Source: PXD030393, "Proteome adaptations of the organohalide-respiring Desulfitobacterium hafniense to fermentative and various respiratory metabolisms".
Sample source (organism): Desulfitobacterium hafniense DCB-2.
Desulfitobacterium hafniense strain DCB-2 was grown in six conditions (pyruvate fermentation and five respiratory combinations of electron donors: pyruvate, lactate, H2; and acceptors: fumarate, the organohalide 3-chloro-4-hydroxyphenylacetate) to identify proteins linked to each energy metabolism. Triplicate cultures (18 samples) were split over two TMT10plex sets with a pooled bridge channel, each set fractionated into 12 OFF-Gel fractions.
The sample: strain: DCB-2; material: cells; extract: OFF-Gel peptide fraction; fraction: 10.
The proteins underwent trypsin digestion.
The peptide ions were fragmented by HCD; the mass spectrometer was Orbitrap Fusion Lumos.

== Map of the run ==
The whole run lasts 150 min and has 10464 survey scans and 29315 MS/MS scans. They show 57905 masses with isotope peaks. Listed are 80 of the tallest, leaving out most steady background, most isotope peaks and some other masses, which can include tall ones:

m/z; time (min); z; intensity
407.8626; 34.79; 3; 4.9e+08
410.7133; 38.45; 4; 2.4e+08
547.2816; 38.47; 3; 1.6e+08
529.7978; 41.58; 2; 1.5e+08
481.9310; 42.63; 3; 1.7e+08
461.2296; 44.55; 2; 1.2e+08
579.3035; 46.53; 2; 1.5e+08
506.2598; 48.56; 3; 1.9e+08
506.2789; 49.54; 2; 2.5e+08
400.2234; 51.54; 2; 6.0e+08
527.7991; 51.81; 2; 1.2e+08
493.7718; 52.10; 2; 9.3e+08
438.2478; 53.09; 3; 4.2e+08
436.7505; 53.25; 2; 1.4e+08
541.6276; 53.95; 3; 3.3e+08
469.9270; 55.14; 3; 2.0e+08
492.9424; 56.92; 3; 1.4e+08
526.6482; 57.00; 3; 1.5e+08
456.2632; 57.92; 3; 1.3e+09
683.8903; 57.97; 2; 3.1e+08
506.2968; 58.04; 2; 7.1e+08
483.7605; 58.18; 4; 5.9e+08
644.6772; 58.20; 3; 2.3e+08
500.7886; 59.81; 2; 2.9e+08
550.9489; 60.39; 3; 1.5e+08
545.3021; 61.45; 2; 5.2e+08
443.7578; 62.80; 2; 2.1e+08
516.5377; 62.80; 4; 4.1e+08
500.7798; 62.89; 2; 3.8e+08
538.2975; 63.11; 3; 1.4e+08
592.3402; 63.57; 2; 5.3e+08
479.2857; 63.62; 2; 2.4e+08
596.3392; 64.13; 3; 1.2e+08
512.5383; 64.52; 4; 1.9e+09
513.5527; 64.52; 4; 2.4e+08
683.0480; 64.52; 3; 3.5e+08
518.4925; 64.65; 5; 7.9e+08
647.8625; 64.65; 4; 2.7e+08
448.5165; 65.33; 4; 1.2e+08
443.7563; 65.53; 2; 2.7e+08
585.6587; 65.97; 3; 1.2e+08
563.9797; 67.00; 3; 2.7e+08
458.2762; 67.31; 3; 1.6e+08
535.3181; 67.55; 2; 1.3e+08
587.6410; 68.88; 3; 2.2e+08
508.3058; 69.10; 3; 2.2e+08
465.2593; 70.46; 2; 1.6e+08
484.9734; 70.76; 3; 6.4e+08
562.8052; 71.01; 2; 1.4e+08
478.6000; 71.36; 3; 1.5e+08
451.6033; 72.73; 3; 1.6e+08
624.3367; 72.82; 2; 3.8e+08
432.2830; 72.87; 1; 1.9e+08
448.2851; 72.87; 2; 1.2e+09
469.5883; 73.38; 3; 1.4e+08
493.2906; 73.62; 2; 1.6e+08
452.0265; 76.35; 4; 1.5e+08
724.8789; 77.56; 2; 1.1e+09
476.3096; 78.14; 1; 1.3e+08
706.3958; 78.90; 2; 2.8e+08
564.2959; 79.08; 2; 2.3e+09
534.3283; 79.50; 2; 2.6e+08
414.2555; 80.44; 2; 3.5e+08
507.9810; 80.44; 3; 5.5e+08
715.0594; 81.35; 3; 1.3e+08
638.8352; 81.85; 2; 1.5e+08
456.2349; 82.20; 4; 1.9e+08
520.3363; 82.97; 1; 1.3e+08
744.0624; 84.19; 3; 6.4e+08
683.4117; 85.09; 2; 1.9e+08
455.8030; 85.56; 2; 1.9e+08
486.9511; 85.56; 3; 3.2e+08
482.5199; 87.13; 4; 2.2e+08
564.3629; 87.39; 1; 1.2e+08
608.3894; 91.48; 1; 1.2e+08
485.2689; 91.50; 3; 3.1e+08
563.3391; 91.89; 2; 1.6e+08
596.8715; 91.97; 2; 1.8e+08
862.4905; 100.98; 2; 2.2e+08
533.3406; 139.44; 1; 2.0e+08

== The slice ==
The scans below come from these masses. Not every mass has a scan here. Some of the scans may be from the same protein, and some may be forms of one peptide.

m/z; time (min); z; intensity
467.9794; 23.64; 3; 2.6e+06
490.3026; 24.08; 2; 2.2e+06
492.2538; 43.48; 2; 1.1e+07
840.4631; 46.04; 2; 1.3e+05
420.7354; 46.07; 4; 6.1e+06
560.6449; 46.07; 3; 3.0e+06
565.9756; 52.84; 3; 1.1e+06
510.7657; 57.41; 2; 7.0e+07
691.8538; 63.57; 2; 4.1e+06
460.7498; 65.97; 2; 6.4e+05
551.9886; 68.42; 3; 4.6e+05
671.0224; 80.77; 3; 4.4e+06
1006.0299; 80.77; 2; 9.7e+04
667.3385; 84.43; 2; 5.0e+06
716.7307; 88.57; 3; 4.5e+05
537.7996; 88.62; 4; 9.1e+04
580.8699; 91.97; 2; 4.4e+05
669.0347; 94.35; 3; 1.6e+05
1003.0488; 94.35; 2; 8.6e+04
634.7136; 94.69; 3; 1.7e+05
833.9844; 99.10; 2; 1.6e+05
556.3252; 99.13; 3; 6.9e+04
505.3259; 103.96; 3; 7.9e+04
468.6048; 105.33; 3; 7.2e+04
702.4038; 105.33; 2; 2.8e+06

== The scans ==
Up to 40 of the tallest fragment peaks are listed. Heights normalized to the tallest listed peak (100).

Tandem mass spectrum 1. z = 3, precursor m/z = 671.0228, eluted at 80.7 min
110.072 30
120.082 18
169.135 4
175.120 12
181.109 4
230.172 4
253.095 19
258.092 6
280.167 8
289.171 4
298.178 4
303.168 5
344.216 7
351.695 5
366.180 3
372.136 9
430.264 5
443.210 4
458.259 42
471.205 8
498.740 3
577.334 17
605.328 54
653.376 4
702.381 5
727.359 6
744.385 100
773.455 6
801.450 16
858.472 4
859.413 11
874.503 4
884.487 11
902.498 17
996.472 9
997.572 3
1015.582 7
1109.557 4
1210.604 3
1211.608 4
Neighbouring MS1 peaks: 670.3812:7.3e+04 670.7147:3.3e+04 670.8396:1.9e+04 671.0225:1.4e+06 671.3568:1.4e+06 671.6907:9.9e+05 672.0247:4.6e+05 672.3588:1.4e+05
Likeliest peptide: [TMT6plex]-NNFPVTLHDPC[Carbamidomethyl]NVVR
Certainty: almost certain
Marked peaks: 744.385 = y6+, 605.328 = b3+, 458.259 = b2+, 110.072 = imm(H), 253.095 = internal HD, 120.082 = imm(F), 577.334 = a3+, 902.498 = b6+, 801.450 = b5+, 175.120 = y1+, 859.413 = y7+, 884.487 = b6-H2O+, 996.472 = y8+, 372.136 = internal PC[Carbamidomethyl]N, 471.205 = internal PC[Carbamidomethyl]NV, 280.167 = internal PVT-H2O, 1015.582 = b7+, 344.216 = b1+, 727.359 = y6-NH3+, 258.092 = internal PC[Carbamidomethyl], 773.455 = a5+, 702.381 = b4+, 430.264 = a2+, 298.178 = internal PVT, 230.172 = cleaved tag, 874.503 = a6+, 1211.608 = y10+ iso1, 1109.557 = y9+, 997.572 = b7-H2O+, 1210.604 = y10+, 498.740 = y8++, 366.180 = internal LHD

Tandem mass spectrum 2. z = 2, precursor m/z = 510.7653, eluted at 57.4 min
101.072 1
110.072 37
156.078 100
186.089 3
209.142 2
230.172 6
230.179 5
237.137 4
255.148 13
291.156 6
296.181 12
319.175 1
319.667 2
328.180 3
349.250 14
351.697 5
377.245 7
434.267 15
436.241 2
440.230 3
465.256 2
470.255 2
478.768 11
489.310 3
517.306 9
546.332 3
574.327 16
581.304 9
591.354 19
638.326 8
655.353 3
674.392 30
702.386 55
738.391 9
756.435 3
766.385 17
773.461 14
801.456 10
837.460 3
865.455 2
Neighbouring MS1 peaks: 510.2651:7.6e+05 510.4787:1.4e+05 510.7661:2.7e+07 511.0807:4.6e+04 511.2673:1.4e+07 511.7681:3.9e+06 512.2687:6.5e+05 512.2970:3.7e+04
Likeliest peptide: [TMT6plex]-FGM[Oxidation]GQVH
Certainty: almost certain
Marked peaks: 156.078 = y1+, 702.386 = b5-CH4SO+, 110.072 = imm(H), 766.385 = b5+, 574.327 = b4-CH4SO+, 434.267 = b2+, 349.250 = a1+, 255.148 = y2+, 478.768 = parent-CH4SO++, 801.456 = b6-CH4SO+, 581.304 = b3+, 738.391 = a5+, 517.306 = b3-CH4SO+, 638.326 = b4+, 377.245 = b1+, 230.172 = cleaved tag, 237.137 = y2-H2O+, 837.460 = a6+, 186.089 = internal GQ, 440.230 = y4+, 865.455 = b6+, 101.072 = imm(Q)

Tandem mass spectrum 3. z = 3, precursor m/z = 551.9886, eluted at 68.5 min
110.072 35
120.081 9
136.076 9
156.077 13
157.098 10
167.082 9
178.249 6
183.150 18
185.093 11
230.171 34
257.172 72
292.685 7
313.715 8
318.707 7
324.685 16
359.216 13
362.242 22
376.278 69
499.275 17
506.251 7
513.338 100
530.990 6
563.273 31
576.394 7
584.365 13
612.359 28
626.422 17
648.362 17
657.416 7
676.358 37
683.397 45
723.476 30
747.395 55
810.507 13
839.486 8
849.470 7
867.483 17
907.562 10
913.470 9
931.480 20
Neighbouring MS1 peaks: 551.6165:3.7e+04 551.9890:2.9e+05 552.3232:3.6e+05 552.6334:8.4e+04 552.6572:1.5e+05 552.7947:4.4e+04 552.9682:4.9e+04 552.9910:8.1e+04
Likeliest peptide: [TMT6plex]-EM[Oxidation]GIAPSPIHK[TMT6plex]
Certainty: almost certain
Marked peaks: 513.338 = y2+, 257.172 = y2++, 376.278 = y1+, 747.395 = b5+, 683.397 = b5-CH4SO+, 676.358 = b4+, 110.072 = imm(H), 230.171 = cleaved tag, 563.273 = b3+, 723.476 = y4+, 612.359 = b4-CH4SO+, 362.242 = y4++, 931.480 = b7+, 626.422 = y3+, 648.362 = a4+, 867.483 = b7-CH4SO+, 499.275 = b3-CH4SO+, 810.507 = y5+, 359.216 = b1+, 185.093 = internal PS, 157.098 = internal PS-CO, 907.562 = y6+, 913.470 = b7-H2O+, 167.082 = internal PS-H2O, 313.715 = y3++, 506.251 = b2+

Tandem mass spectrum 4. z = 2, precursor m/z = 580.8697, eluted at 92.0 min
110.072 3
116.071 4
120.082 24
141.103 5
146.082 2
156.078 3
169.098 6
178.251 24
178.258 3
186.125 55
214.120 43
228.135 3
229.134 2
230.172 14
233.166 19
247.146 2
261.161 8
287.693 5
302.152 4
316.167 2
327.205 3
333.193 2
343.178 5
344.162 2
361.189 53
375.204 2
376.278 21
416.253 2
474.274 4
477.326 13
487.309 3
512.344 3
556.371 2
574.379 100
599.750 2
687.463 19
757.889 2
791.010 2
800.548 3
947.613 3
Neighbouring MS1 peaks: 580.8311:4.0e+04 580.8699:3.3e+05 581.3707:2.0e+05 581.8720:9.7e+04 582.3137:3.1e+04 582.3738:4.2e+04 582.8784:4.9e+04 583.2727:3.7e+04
Likeliest peptide: NVFIIPTK[TMT6plex]
Certainty: almost certain
Marked peaks: 574.379 = y3+, 186.125 = a2+, 361.189 = b3+, 214.120 = b2+, 120.082 = imm(F), 376.278 = y1+, 687.463 = y4+, 233.166 = internal FI-CO, 230.172 = cleaved tag, 477.326 = y2+, 261.161 = internal FI, 343.178 = b3-H2O+, 474.274 = b4+, 800.548 = y5+, 947.613 = y6+, 556.371 = y3-H2O+, 344.162 = b3-NH3+, 333.193 = a3+, 247.146 = internal VF

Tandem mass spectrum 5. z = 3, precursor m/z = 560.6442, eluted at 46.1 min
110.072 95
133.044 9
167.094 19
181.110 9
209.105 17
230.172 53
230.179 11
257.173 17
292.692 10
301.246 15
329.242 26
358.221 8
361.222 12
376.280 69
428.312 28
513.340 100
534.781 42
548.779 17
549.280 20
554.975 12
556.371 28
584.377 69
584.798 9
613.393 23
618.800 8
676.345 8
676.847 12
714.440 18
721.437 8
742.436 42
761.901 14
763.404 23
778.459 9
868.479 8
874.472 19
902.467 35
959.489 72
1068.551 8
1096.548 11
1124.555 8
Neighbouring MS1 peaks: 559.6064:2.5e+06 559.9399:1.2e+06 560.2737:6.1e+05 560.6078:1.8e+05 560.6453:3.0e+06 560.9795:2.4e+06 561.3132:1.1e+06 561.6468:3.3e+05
Likeliest peptide: [TMT6plex]-VVQGEC[Carbamidomethyl]GHAHK[TMT6plex]
Certainty: almost certain
Marked peaks: 513.340 = y2+, 110.072 = imm(H), 959.489 = b7+, 376.280 = y1+, 584.377 = y3+, 230.172 = cleaved tag, 742.436 = b5+, 902.467 = b6+, 428.312 = b2+, 556.371 = b3+, 329.242 = b1+, 613.393 = b4+, 549.280 = b8++ iso1, 874.472 = a6+, 714.440 = a5+, 209.105 = internal HA, 257.173 = y2++, 548.779 = b8++, 301.246 = a1+, 676.847 = y10++ iso1, 361.222 = y4++, 1096.548 = b8+, 292.692 = y3++, 778.459 = y5+, 181.110 = internal HA-CO, 133.044 = imm(C(cam)), 1068.551 = a8+, 721.437 = y4+, 1124.555 = y8+, 676.345 = y10++

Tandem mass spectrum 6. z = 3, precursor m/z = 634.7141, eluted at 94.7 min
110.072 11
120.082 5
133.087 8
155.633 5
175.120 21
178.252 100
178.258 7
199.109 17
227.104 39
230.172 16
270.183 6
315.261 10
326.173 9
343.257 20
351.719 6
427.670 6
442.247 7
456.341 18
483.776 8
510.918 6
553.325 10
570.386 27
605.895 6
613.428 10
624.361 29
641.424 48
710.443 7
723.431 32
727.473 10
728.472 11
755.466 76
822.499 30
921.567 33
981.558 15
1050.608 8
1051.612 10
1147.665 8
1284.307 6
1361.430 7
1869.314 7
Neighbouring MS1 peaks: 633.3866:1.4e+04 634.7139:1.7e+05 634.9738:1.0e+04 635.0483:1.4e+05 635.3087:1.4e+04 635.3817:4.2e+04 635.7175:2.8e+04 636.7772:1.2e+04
Likeliest peptide: [TMT6plex]-ILNANPEVVVALQHR
Certainty: almost certain
Marked peaks: 755.466 = b5+, 641.424 = b4+, 227.104 = internal PE, 921.567 = y8+, 723.431 = y6+, 822.499 = y7+, 624.361 = y5+, 570.386 = b3+, 175.120 = y1+, 343.257 = b1+, 456.341 = b2+, 199.109 = internal PE-CO, 230.172 = cleaved tag, 981.558 = b7+, 110.072 = imm(H), 727.473 = a5+, 1051.612 = y9+ iso1, 315.261 = a1+, 613.428 = a4+, 553.325 = y4+, 326.173 = internal PEV, 1147.665 = y10+, 1050.608 = y9+, 270.183 = internal VVA

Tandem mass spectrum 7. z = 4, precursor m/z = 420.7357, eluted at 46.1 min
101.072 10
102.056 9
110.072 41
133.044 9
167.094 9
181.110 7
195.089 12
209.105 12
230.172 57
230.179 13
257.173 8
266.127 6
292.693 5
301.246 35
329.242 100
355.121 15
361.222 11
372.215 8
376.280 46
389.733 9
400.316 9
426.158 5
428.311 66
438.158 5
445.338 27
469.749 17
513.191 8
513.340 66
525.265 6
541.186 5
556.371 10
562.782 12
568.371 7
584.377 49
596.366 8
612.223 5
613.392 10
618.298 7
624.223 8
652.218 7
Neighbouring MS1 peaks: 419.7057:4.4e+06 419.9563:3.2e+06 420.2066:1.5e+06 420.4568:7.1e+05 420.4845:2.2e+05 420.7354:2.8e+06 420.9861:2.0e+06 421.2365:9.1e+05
The same neutral mass as scan 5, at another charge and at about the same time. The peaks in common include scan 5's b3+, b4+, y1+, y2+, y2++, y3+, y3++ and y4++.
Likeliest peptide: [TMT6plex]-VVQGEC[Carbamidomethyl]GHAHK[TMT6plex]
Certainty: almost certain
Marked peaks: 329.242 = b1+, 513.340 = y2+, 428.311 = b2+, 230.172 = cleaved tag, 584.377 = y3+, 376.280 = y1+, 110.072 = imm(H), 301.246 = a1+, 469.749 = y6++, 355.121 = internal C[Carbamidomethyl]GH, 209.105 = internal HA, 562.782 = y8++, 195.089 = internal GH, 361.222 = y4++, 101.072 = imm(Q), 613.392 = b4+, 556.371 = b3+, 389.733 = y5++, 400.316 = a2+, 133.044 = imm(C(cam)), 167.094 = internal GH-CO, 102.056 = imm(E), 257.173 = y2++, 596.366 = b4-NH3+, 181.110 = internal HA-CO, 618.298 = y9-NH3++, 266.127 = internal GHA, 525.265 = y7-H2O++, 426.158 = internal C[Carbamidomethyl]GHA, 292.693 = y3++

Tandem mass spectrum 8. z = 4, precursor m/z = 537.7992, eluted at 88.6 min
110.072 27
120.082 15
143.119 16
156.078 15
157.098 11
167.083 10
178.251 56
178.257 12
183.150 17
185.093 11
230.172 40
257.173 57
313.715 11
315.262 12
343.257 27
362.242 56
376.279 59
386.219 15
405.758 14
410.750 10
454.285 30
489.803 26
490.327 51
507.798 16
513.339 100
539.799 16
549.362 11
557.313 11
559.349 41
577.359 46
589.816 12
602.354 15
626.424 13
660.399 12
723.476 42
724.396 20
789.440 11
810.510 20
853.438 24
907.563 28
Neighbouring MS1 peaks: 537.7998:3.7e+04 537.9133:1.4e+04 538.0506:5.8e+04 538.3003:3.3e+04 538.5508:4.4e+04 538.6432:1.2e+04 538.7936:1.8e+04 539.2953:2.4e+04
Relative to scan 3, the neutral mass is about 494.22 Da heavier. Shared peaks include that scan's y2+, y2++, y3+, y3++, y4+, y4++, y5+ and y6+. Shifted by that mass: that scan's b1+ to 853.438 (b5+ here).
Likeliest peptide: [TMT6plex]-IFSM[Oxidation]EM[Oxidation]GIAPSPIHK[TMT6plex]
Certainty: almost certain
Marked peaks: 513.339 = y2+, 376.279 = y1+, 257.173 = y2++, 362.242 = y4++, 490.327 = b2+, 577.359 = b3+, 723.476 = y4+, 559.349 = b3-H2O+, 230.172 = cleaved tag, 454.285 = y6++, 907.563 = y6+, 110.072 = imm(H), 343.257 = b1+, 489.803 = y7++, 853.438 = b5+, 724.396 = b4+, 810.510 = y5+, 120.082 = imm(F), 405.758 = y5++, 626.424 = y3+, 660.399 = b4-CH4SO+, 315.262 = a1+, 549.362 = a3+, 185.093 = internal PS, 157.098 = internal PS-CO, 789.440 = b5-CH4SO+, 313.715 = y3++, 167.083 = internal PS-H2O

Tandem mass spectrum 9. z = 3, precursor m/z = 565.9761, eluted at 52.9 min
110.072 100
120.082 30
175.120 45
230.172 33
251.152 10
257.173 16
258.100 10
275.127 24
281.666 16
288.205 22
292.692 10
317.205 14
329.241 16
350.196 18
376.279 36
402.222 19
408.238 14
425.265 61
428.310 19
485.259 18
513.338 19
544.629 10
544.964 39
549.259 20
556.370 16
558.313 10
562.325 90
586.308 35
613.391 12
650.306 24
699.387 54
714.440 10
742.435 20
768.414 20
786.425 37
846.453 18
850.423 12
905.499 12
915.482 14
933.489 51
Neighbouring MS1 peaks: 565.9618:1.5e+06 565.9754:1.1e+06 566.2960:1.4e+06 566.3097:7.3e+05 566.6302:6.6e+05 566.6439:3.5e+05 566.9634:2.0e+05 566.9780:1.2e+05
Compared with scan 7, the neutral mass is about 15.99 Da heavier. Recurring here: that scan's b1+, b2+, b3+, b4+, y1+, y2+, y2++ and y3++.
Likeliest peptide: [TMT6plex]-VVQGEC[Carbamidomethyl]GH[Oxidation]AHK[TMT6plex]
Certainty: more likely than not
Marked peaks: 110.072 = imm(H), 376.279 = y1+, 230.172 = cleaved tag, 742.435 = b5+, 513.338 = y2+, 428.310 = b2+, 329.241 = b1+, 556.370 = b3+, 257.173 = y2++, 613.391 = b4+, 292.692 = y3++, 714.440 = a5+

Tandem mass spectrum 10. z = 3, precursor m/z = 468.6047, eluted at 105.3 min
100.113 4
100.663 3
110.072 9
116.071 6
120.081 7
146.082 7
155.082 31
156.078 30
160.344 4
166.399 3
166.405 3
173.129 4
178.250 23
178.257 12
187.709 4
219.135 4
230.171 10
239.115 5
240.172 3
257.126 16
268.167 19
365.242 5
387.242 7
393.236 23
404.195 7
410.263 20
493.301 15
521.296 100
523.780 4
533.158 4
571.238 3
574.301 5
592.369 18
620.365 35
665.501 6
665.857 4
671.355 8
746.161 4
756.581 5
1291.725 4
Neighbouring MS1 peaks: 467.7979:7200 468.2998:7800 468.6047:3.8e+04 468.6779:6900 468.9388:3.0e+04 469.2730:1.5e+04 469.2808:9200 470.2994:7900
Likeliest peptide: [TMT6plex]-YQVIPGLFTH
Certainty: almost certain
Marked peaks: 521.296 = b2+, 620.365 = b3+, 155.082 = internal PG, 156.078 = y1+, 393.236 = b1+, 268.167 = internal IPG, 592.369 = a3+, 257.126 = y2+, 493.301 = a2+, 230.171 = cleaved tag, 110.072 = imm(H), 671.355 = y6+, 120.081 = imm(F), 404.195 = y3+, 239.115 = y2-H2O+, 574.301 = y5+, 365.242 = a1+

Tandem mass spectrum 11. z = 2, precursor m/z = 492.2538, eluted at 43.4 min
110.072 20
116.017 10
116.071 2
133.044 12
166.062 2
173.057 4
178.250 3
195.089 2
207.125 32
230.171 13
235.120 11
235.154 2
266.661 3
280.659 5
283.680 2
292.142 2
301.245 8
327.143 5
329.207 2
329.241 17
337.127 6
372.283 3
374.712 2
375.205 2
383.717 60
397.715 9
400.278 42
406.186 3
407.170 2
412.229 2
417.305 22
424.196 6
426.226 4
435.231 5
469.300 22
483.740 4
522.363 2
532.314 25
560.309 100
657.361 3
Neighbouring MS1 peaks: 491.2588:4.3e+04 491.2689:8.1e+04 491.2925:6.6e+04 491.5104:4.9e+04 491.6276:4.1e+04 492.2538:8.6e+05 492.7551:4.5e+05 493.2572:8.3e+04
Likeliest peptide: [TMT6plex]-VAC[Carbamidomethyl]PHGN
Certainty: almost certain
Marked peaks: 560.309 = b3+, 400.278 = b2+, 207.125 = internal PH-CO, 532.314 = a3+, 110.072 = imm(H), 329.241 = b1+, 230.171 = cleaved tag, 133.044 = imm(C(cam)), 235.120 = internal PH, 397.715 = b5++, 301.245 = a1+, 424.196 = y4+, 327.143 = y3+, 426.226 = b6++, 483.740 = parent-NH3++, 173.057 = y2-NH3+, 372.283 = a2+, 657.361 = b4+, 406.186 = y4-H2O+, 195.089 = internal HG, 407.170 = y4-NH3+, 292.142 = internal PHG

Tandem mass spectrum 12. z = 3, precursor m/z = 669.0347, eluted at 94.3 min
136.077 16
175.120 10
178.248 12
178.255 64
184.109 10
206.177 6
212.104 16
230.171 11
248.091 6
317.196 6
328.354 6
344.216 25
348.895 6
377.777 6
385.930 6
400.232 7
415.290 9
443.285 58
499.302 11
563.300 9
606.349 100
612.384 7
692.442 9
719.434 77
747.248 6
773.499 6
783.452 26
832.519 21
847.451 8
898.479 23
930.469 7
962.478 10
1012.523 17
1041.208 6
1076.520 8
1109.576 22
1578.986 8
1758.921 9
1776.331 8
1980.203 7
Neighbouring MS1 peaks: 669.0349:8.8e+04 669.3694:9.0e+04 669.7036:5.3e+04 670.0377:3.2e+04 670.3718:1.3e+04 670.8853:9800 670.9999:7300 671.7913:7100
Likeliest peptide: [TMT6plex]-NVYILPNN[Deamidated]GNIVM[Oxidation]AAR
Certainty: highly likely
Marked peaks: 606.349 = b3+, 719.434 = b4+, 443.285 = b2+, 783.452 = y8-CH4SO+, 344.216 = b1+, 898.479 = y9-CH4SO+, 1109.576 = y11-CH4SO+, 832.519 = b5+, 1012.523 = y10-CH4SO+, 212.104 = internal PN, 136.077 = imm(Y), 499.302 = y5-CH4SO+, 230.171 = cleaved tag, 175.120 = y1+, 962.478 = y9+, 184.109 = internal PN-CO, 415.290 = a2+, 563.300 = y5+, 847.451 = y8+, 1076.520 = y10+, 400.232 = y4-CH4SO+, 612.384 = y6-CH4SO+, 317.196 = y3+

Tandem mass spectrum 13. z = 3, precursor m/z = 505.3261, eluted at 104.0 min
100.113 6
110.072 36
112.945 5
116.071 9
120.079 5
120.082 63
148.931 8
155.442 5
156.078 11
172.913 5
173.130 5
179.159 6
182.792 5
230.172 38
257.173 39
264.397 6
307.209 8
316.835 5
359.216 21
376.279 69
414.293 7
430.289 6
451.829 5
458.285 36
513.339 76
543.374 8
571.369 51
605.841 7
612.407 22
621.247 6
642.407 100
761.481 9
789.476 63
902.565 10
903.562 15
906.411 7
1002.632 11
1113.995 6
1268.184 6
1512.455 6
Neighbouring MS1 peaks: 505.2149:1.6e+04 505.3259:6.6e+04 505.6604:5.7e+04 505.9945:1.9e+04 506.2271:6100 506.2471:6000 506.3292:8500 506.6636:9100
Likeliest peptide: [TMT6plex]-EVLAFLVHK[TMT6plex]
Certainty: almost certain
Marked peaks: 642.407 = b4+, 513.339 = y2+, 376.279 = y1+, 789.476 = b5+, 120.082 = imm(F), 571.369 = b3+, 257.173 = y2++, 230.172 = cleaved tag, 110.072 = imm(H), 458.285 = b2+, 612.407 = y3+, 359.216 = b1+, 902.565 = b6+, 761.481 = a5+, 543.374 = a3+, 430.289 = a2+

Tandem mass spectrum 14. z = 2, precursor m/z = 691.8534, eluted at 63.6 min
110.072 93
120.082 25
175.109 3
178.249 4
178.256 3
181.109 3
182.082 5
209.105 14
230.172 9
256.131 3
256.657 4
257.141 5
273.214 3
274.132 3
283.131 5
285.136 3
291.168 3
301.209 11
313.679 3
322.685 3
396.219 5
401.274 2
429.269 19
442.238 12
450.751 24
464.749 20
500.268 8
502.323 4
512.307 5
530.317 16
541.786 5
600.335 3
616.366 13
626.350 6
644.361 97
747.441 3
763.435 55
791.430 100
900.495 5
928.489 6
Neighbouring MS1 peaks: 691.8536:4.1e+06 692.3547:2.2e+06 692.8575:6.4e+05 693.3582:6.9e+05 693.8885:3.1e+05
Likeliest peptide: [TMT6plex]-AQTNFHATTY
Certainty: almost certain
Marked peaks: 791.430 = b5+, 644.361 = b4+, 110.072 = imm(H), 763.435 = a5+, 120.082 = imm(F), 464.749 = b6++, 429.269 = b2+, 530.317 = b3+, 209.105 = internal HA, 616.366 = a4+, 301.209 = b1+, 230.172 = cleaved tag, 500.268 = b7++, 626.350 = b4-H2O+, 928.489 = b6+, 541.786 = b8-H2O++, 283.131 = y2+, 257.141 = internal FH-CO, 182.082 = y1+, 900.495 = a6+, 512.307 = b3-H2O+, 502.323 = a3+, 181.109 = internal HA-CO, 273.214 = a1+, 285.136 = internal FH, 401.274 = a2+

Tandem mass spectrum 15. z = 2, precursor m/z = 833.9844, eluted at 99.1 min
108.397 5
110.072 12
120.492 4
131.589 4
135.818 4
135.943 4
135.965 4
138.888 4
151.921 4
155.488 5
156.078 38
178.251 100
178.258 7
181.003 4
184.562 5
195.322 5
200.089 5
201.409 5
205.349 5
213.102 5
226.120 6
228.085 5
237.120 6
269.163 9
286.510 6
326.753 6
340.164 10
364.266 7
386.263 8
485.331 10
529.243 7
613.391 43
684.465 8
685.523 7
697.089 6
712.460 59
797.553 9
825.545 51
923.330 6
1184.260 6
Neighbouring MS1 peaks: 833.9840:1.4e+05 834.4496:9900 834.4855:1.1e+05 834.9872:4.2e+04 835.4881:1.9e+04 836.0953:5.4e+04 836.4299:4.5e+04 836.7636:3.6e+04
Likeliest peptide: [TMT6plex]-GVVQVIPQNSFLH
Certainty: almost certain
Marked peaks: 712.460 = b5+, 825.545 = b6+, 613.391 = b4+, 156.078 = y1+, 110.072 = imm(H), 485.331 = b3+, 340.164 = internal PQN, 797.553 = a6+, 269.163 = y2+, 386.263 = b2+, 684.465 = a5+, 226.120 = internal PQ

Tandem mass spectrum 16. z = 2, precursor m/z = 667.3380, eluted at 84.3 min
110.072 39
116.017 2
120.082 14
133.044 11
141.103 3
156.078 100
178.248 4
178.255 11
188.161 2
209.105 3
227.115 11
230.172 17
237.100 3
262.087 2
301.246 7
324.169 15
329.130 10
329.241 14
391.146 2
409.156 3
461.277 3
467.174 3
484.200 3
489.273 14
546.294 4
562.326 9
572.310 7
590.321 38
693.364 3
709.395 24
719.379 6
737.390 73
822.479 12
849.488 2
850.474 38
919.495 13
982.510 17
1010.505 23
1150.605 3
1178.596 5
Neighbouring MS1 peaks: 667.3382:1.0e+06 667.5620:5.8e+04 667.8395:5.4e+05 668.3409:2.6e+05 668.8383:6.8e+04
Likeliest peptide: [TMT6plex]-VC[Carbamidomethyl]TFIC[Carbamidomethyl]PAH
Certainty: almost certain
Marked peaks: 156.078 = y1+, 737.390 = b4+, 110.072 = imm(H), 590.321 = b3+, 850.474 = b5+, 709.395 = a4+, 1010.505 = b6+, 230.172 = cleaved tag, 982.510 = a6+, 324.169 = y3+, 489.273 = b2+, 120.082 = imm(F), 329.241 = b1+, 822.479 = a5+, 227.115 = y2+, 133.044 = imm(C(cam)), 329.130 = internal C[Carbamidomethyl]PA, 562.326 = a3+, 572.310 = b3-H2O+, 301.246 = a1+, 719.379 = b4-H2O+, 1178.596 = b8+, 484.200 = y4+, 461.277 = a2+, 1150.605 = a8+, 209.105 = y2-H2O+, 409.156 = internal C[Carbamidomethyl]TF, 391.146 = internal C[Carbamidomethyl]TF-H2O, 262.087 = internal C[Carbamidomethyl]T

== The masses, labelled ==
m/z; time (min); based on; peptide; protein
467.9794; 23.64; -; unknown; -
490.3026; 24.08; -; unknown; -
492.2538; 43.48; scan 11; [TMT6plex]-VAC[Carbamidomethyl]PHGN; Ferredoxin-like protein (B8FX78)
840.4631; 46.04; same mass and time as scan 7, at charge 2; [TMT6plex]-VVQGEC[Carbamidomethyl]GHAHK[TMT6plex]; 4Fe-4S ferredoxin (B8G0P8)
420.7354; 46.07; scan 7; [TMT6plex]-VVQGEC[Carbamidomethyl]GHAHK[TMT6plex]; 4Fe-4S ferredoxin (B8G0P8)
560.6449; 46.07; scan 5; [TMT6plex]-VVQGEC[Carbamidomethyl]GHAHK[TMT6plex]; 4Fe-4S ferredoxin (B8G0P8)
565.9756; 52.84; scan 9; [TMT6plex]-VVQGEC[Carbamidomethyl]GH[Oxidation]AHK[TMT6plex] (uncertain); 4Fe-4S ferredoxin (B8G0P8), if the peptide is right
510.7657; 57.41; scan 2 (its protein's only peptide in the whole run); [TMT6plex]-FGM[Oxidation]GQVH; Uroporphyrinogen decarboxylase (URO-D) domain-containing protein (B8FVZ9) (rests on one peptide)
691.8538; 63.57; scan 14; [TMT6plex]-AQTNFHATTY; Stage 0 sporulation protein A homolog (B8FP93)
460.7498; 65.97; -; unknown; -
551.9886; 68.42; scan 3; [TMT6plex]-EM[Oxidation]GIAPSPIHK[TMT6plex]; 4Fe-4S ferredoxin (B8G0P8)
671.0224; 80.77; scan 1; [TMT6plex]-NNFPVTLHDPC[Carbamidomethyl]NVVR; 4Fe-4S ferredoxin (B8G0P8)
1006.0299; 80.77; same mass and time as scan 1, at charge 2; [TMT6plex]-NNFPVTLHDPC[Carbamidomethyl]NVVR; 4Fe-4S ferredoxin (B8G0P8)
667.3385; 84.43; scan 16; [TMT6plex]-VC[Carbamidomethyl]TFIC[Carbamidomethyl]PAH; Ferredoxin-like protein (B8FX78)
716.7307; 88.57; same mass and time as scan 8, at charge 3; [TMT6plex]-IFSM[Oxidation]EM[Oxidation]GIAPSPIHK[TMT6plex]; 4Fe-4S ferredoxin (B8G0P8)
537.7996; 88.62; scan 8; [TMT6plex]-IFSM[Oxidation]EM[Oxidation]GIAPSPIHK[TMT6plex]; 4Fe-4S ferredoxin (B8G0P8)
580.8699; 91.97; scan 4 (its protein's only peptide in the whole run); NVFIIPTK[TMT6plex]; Dak phosphatase (B8FS65) (rests on one peptide)
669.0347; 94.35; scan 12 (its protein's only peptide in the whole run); [TMT6plex]-NVYILPNN[Deamidated]GNIVM[Oxidation]AAR; Dak phosphatase (B8FS65) (rests on one peptide)
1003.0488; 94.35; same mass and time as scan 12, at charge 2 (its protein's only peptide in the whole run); [TMT6plex]-NVYILPNN[Deamidated]GNIVM[Oxidation]AAR; Dak phosphatase (B8FS65) (rests on one peptide)
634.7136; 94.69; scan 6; [TMT6plex]-ILNANPEVVVALQHR; DUF3893 domain-containing protein (B8FVS6)
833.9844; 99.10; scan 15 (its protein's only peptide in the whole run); [TMT6plex]-GVVQVIPQNSFLH; Purine operon repressor, PurR (B8FY53) (rests on one peptide)
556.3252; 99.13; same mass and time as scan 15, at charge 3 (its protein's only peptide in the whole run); [TMT6plex]-GVVQVIPQNSFLH; Purine operon repressor, PurR (B8FY53) (rests on one peptide)
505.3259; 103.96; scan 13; [TMT6plex]-EVLAFLVHK[TMT6plex]; Stage 0 sporulation protein A homolog (B8FP93)
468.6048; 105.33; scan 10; [TMT6plex]-YQVIPGLFTH; DUF3893 domain-containing protein (B8FVS6)
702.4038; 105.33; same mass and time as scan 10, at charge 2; [TMT6plex]-YQVIPGLFTH; DUF3893 domain-containing protein (B8FVS6)

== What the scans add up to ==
- Scans 1, 3, 5, 7 and 8: 4 peptides of 4Fe-4S ferredoxin (Dhaf_0249, B8G0P8). These scans cover residues 204-218, 340-350 and 391-405 of its 537 residues. Scan 9 may belong here too.
- Scans 4 and 12: 2 peptides of Dak phosphatase (Dhaf_3837, B8FS65). These scans cover residues 392-407 and 417-424 of its 560 residues.
- Scans 6 and 10: 2 peptides of DUF3893 domain-containing protein (Dhaf_0647, B8FVS6). These scans cover residues 137-146 and 420-434 of its 854 residues.
- Scans 11 and 16: 2 peptides of Ferredoxin-like protein (Dhaf_2773, B8FX78). These scans cover residues 35-43 and 69-75 of its 92 residues.
- Scans 13 and 14: 2 peptides of Stage 0 sporulation protein A homolog (Dhaf_1568, B8FP93). These scans cover residues 155-163 and 186-195 of its 288 residues.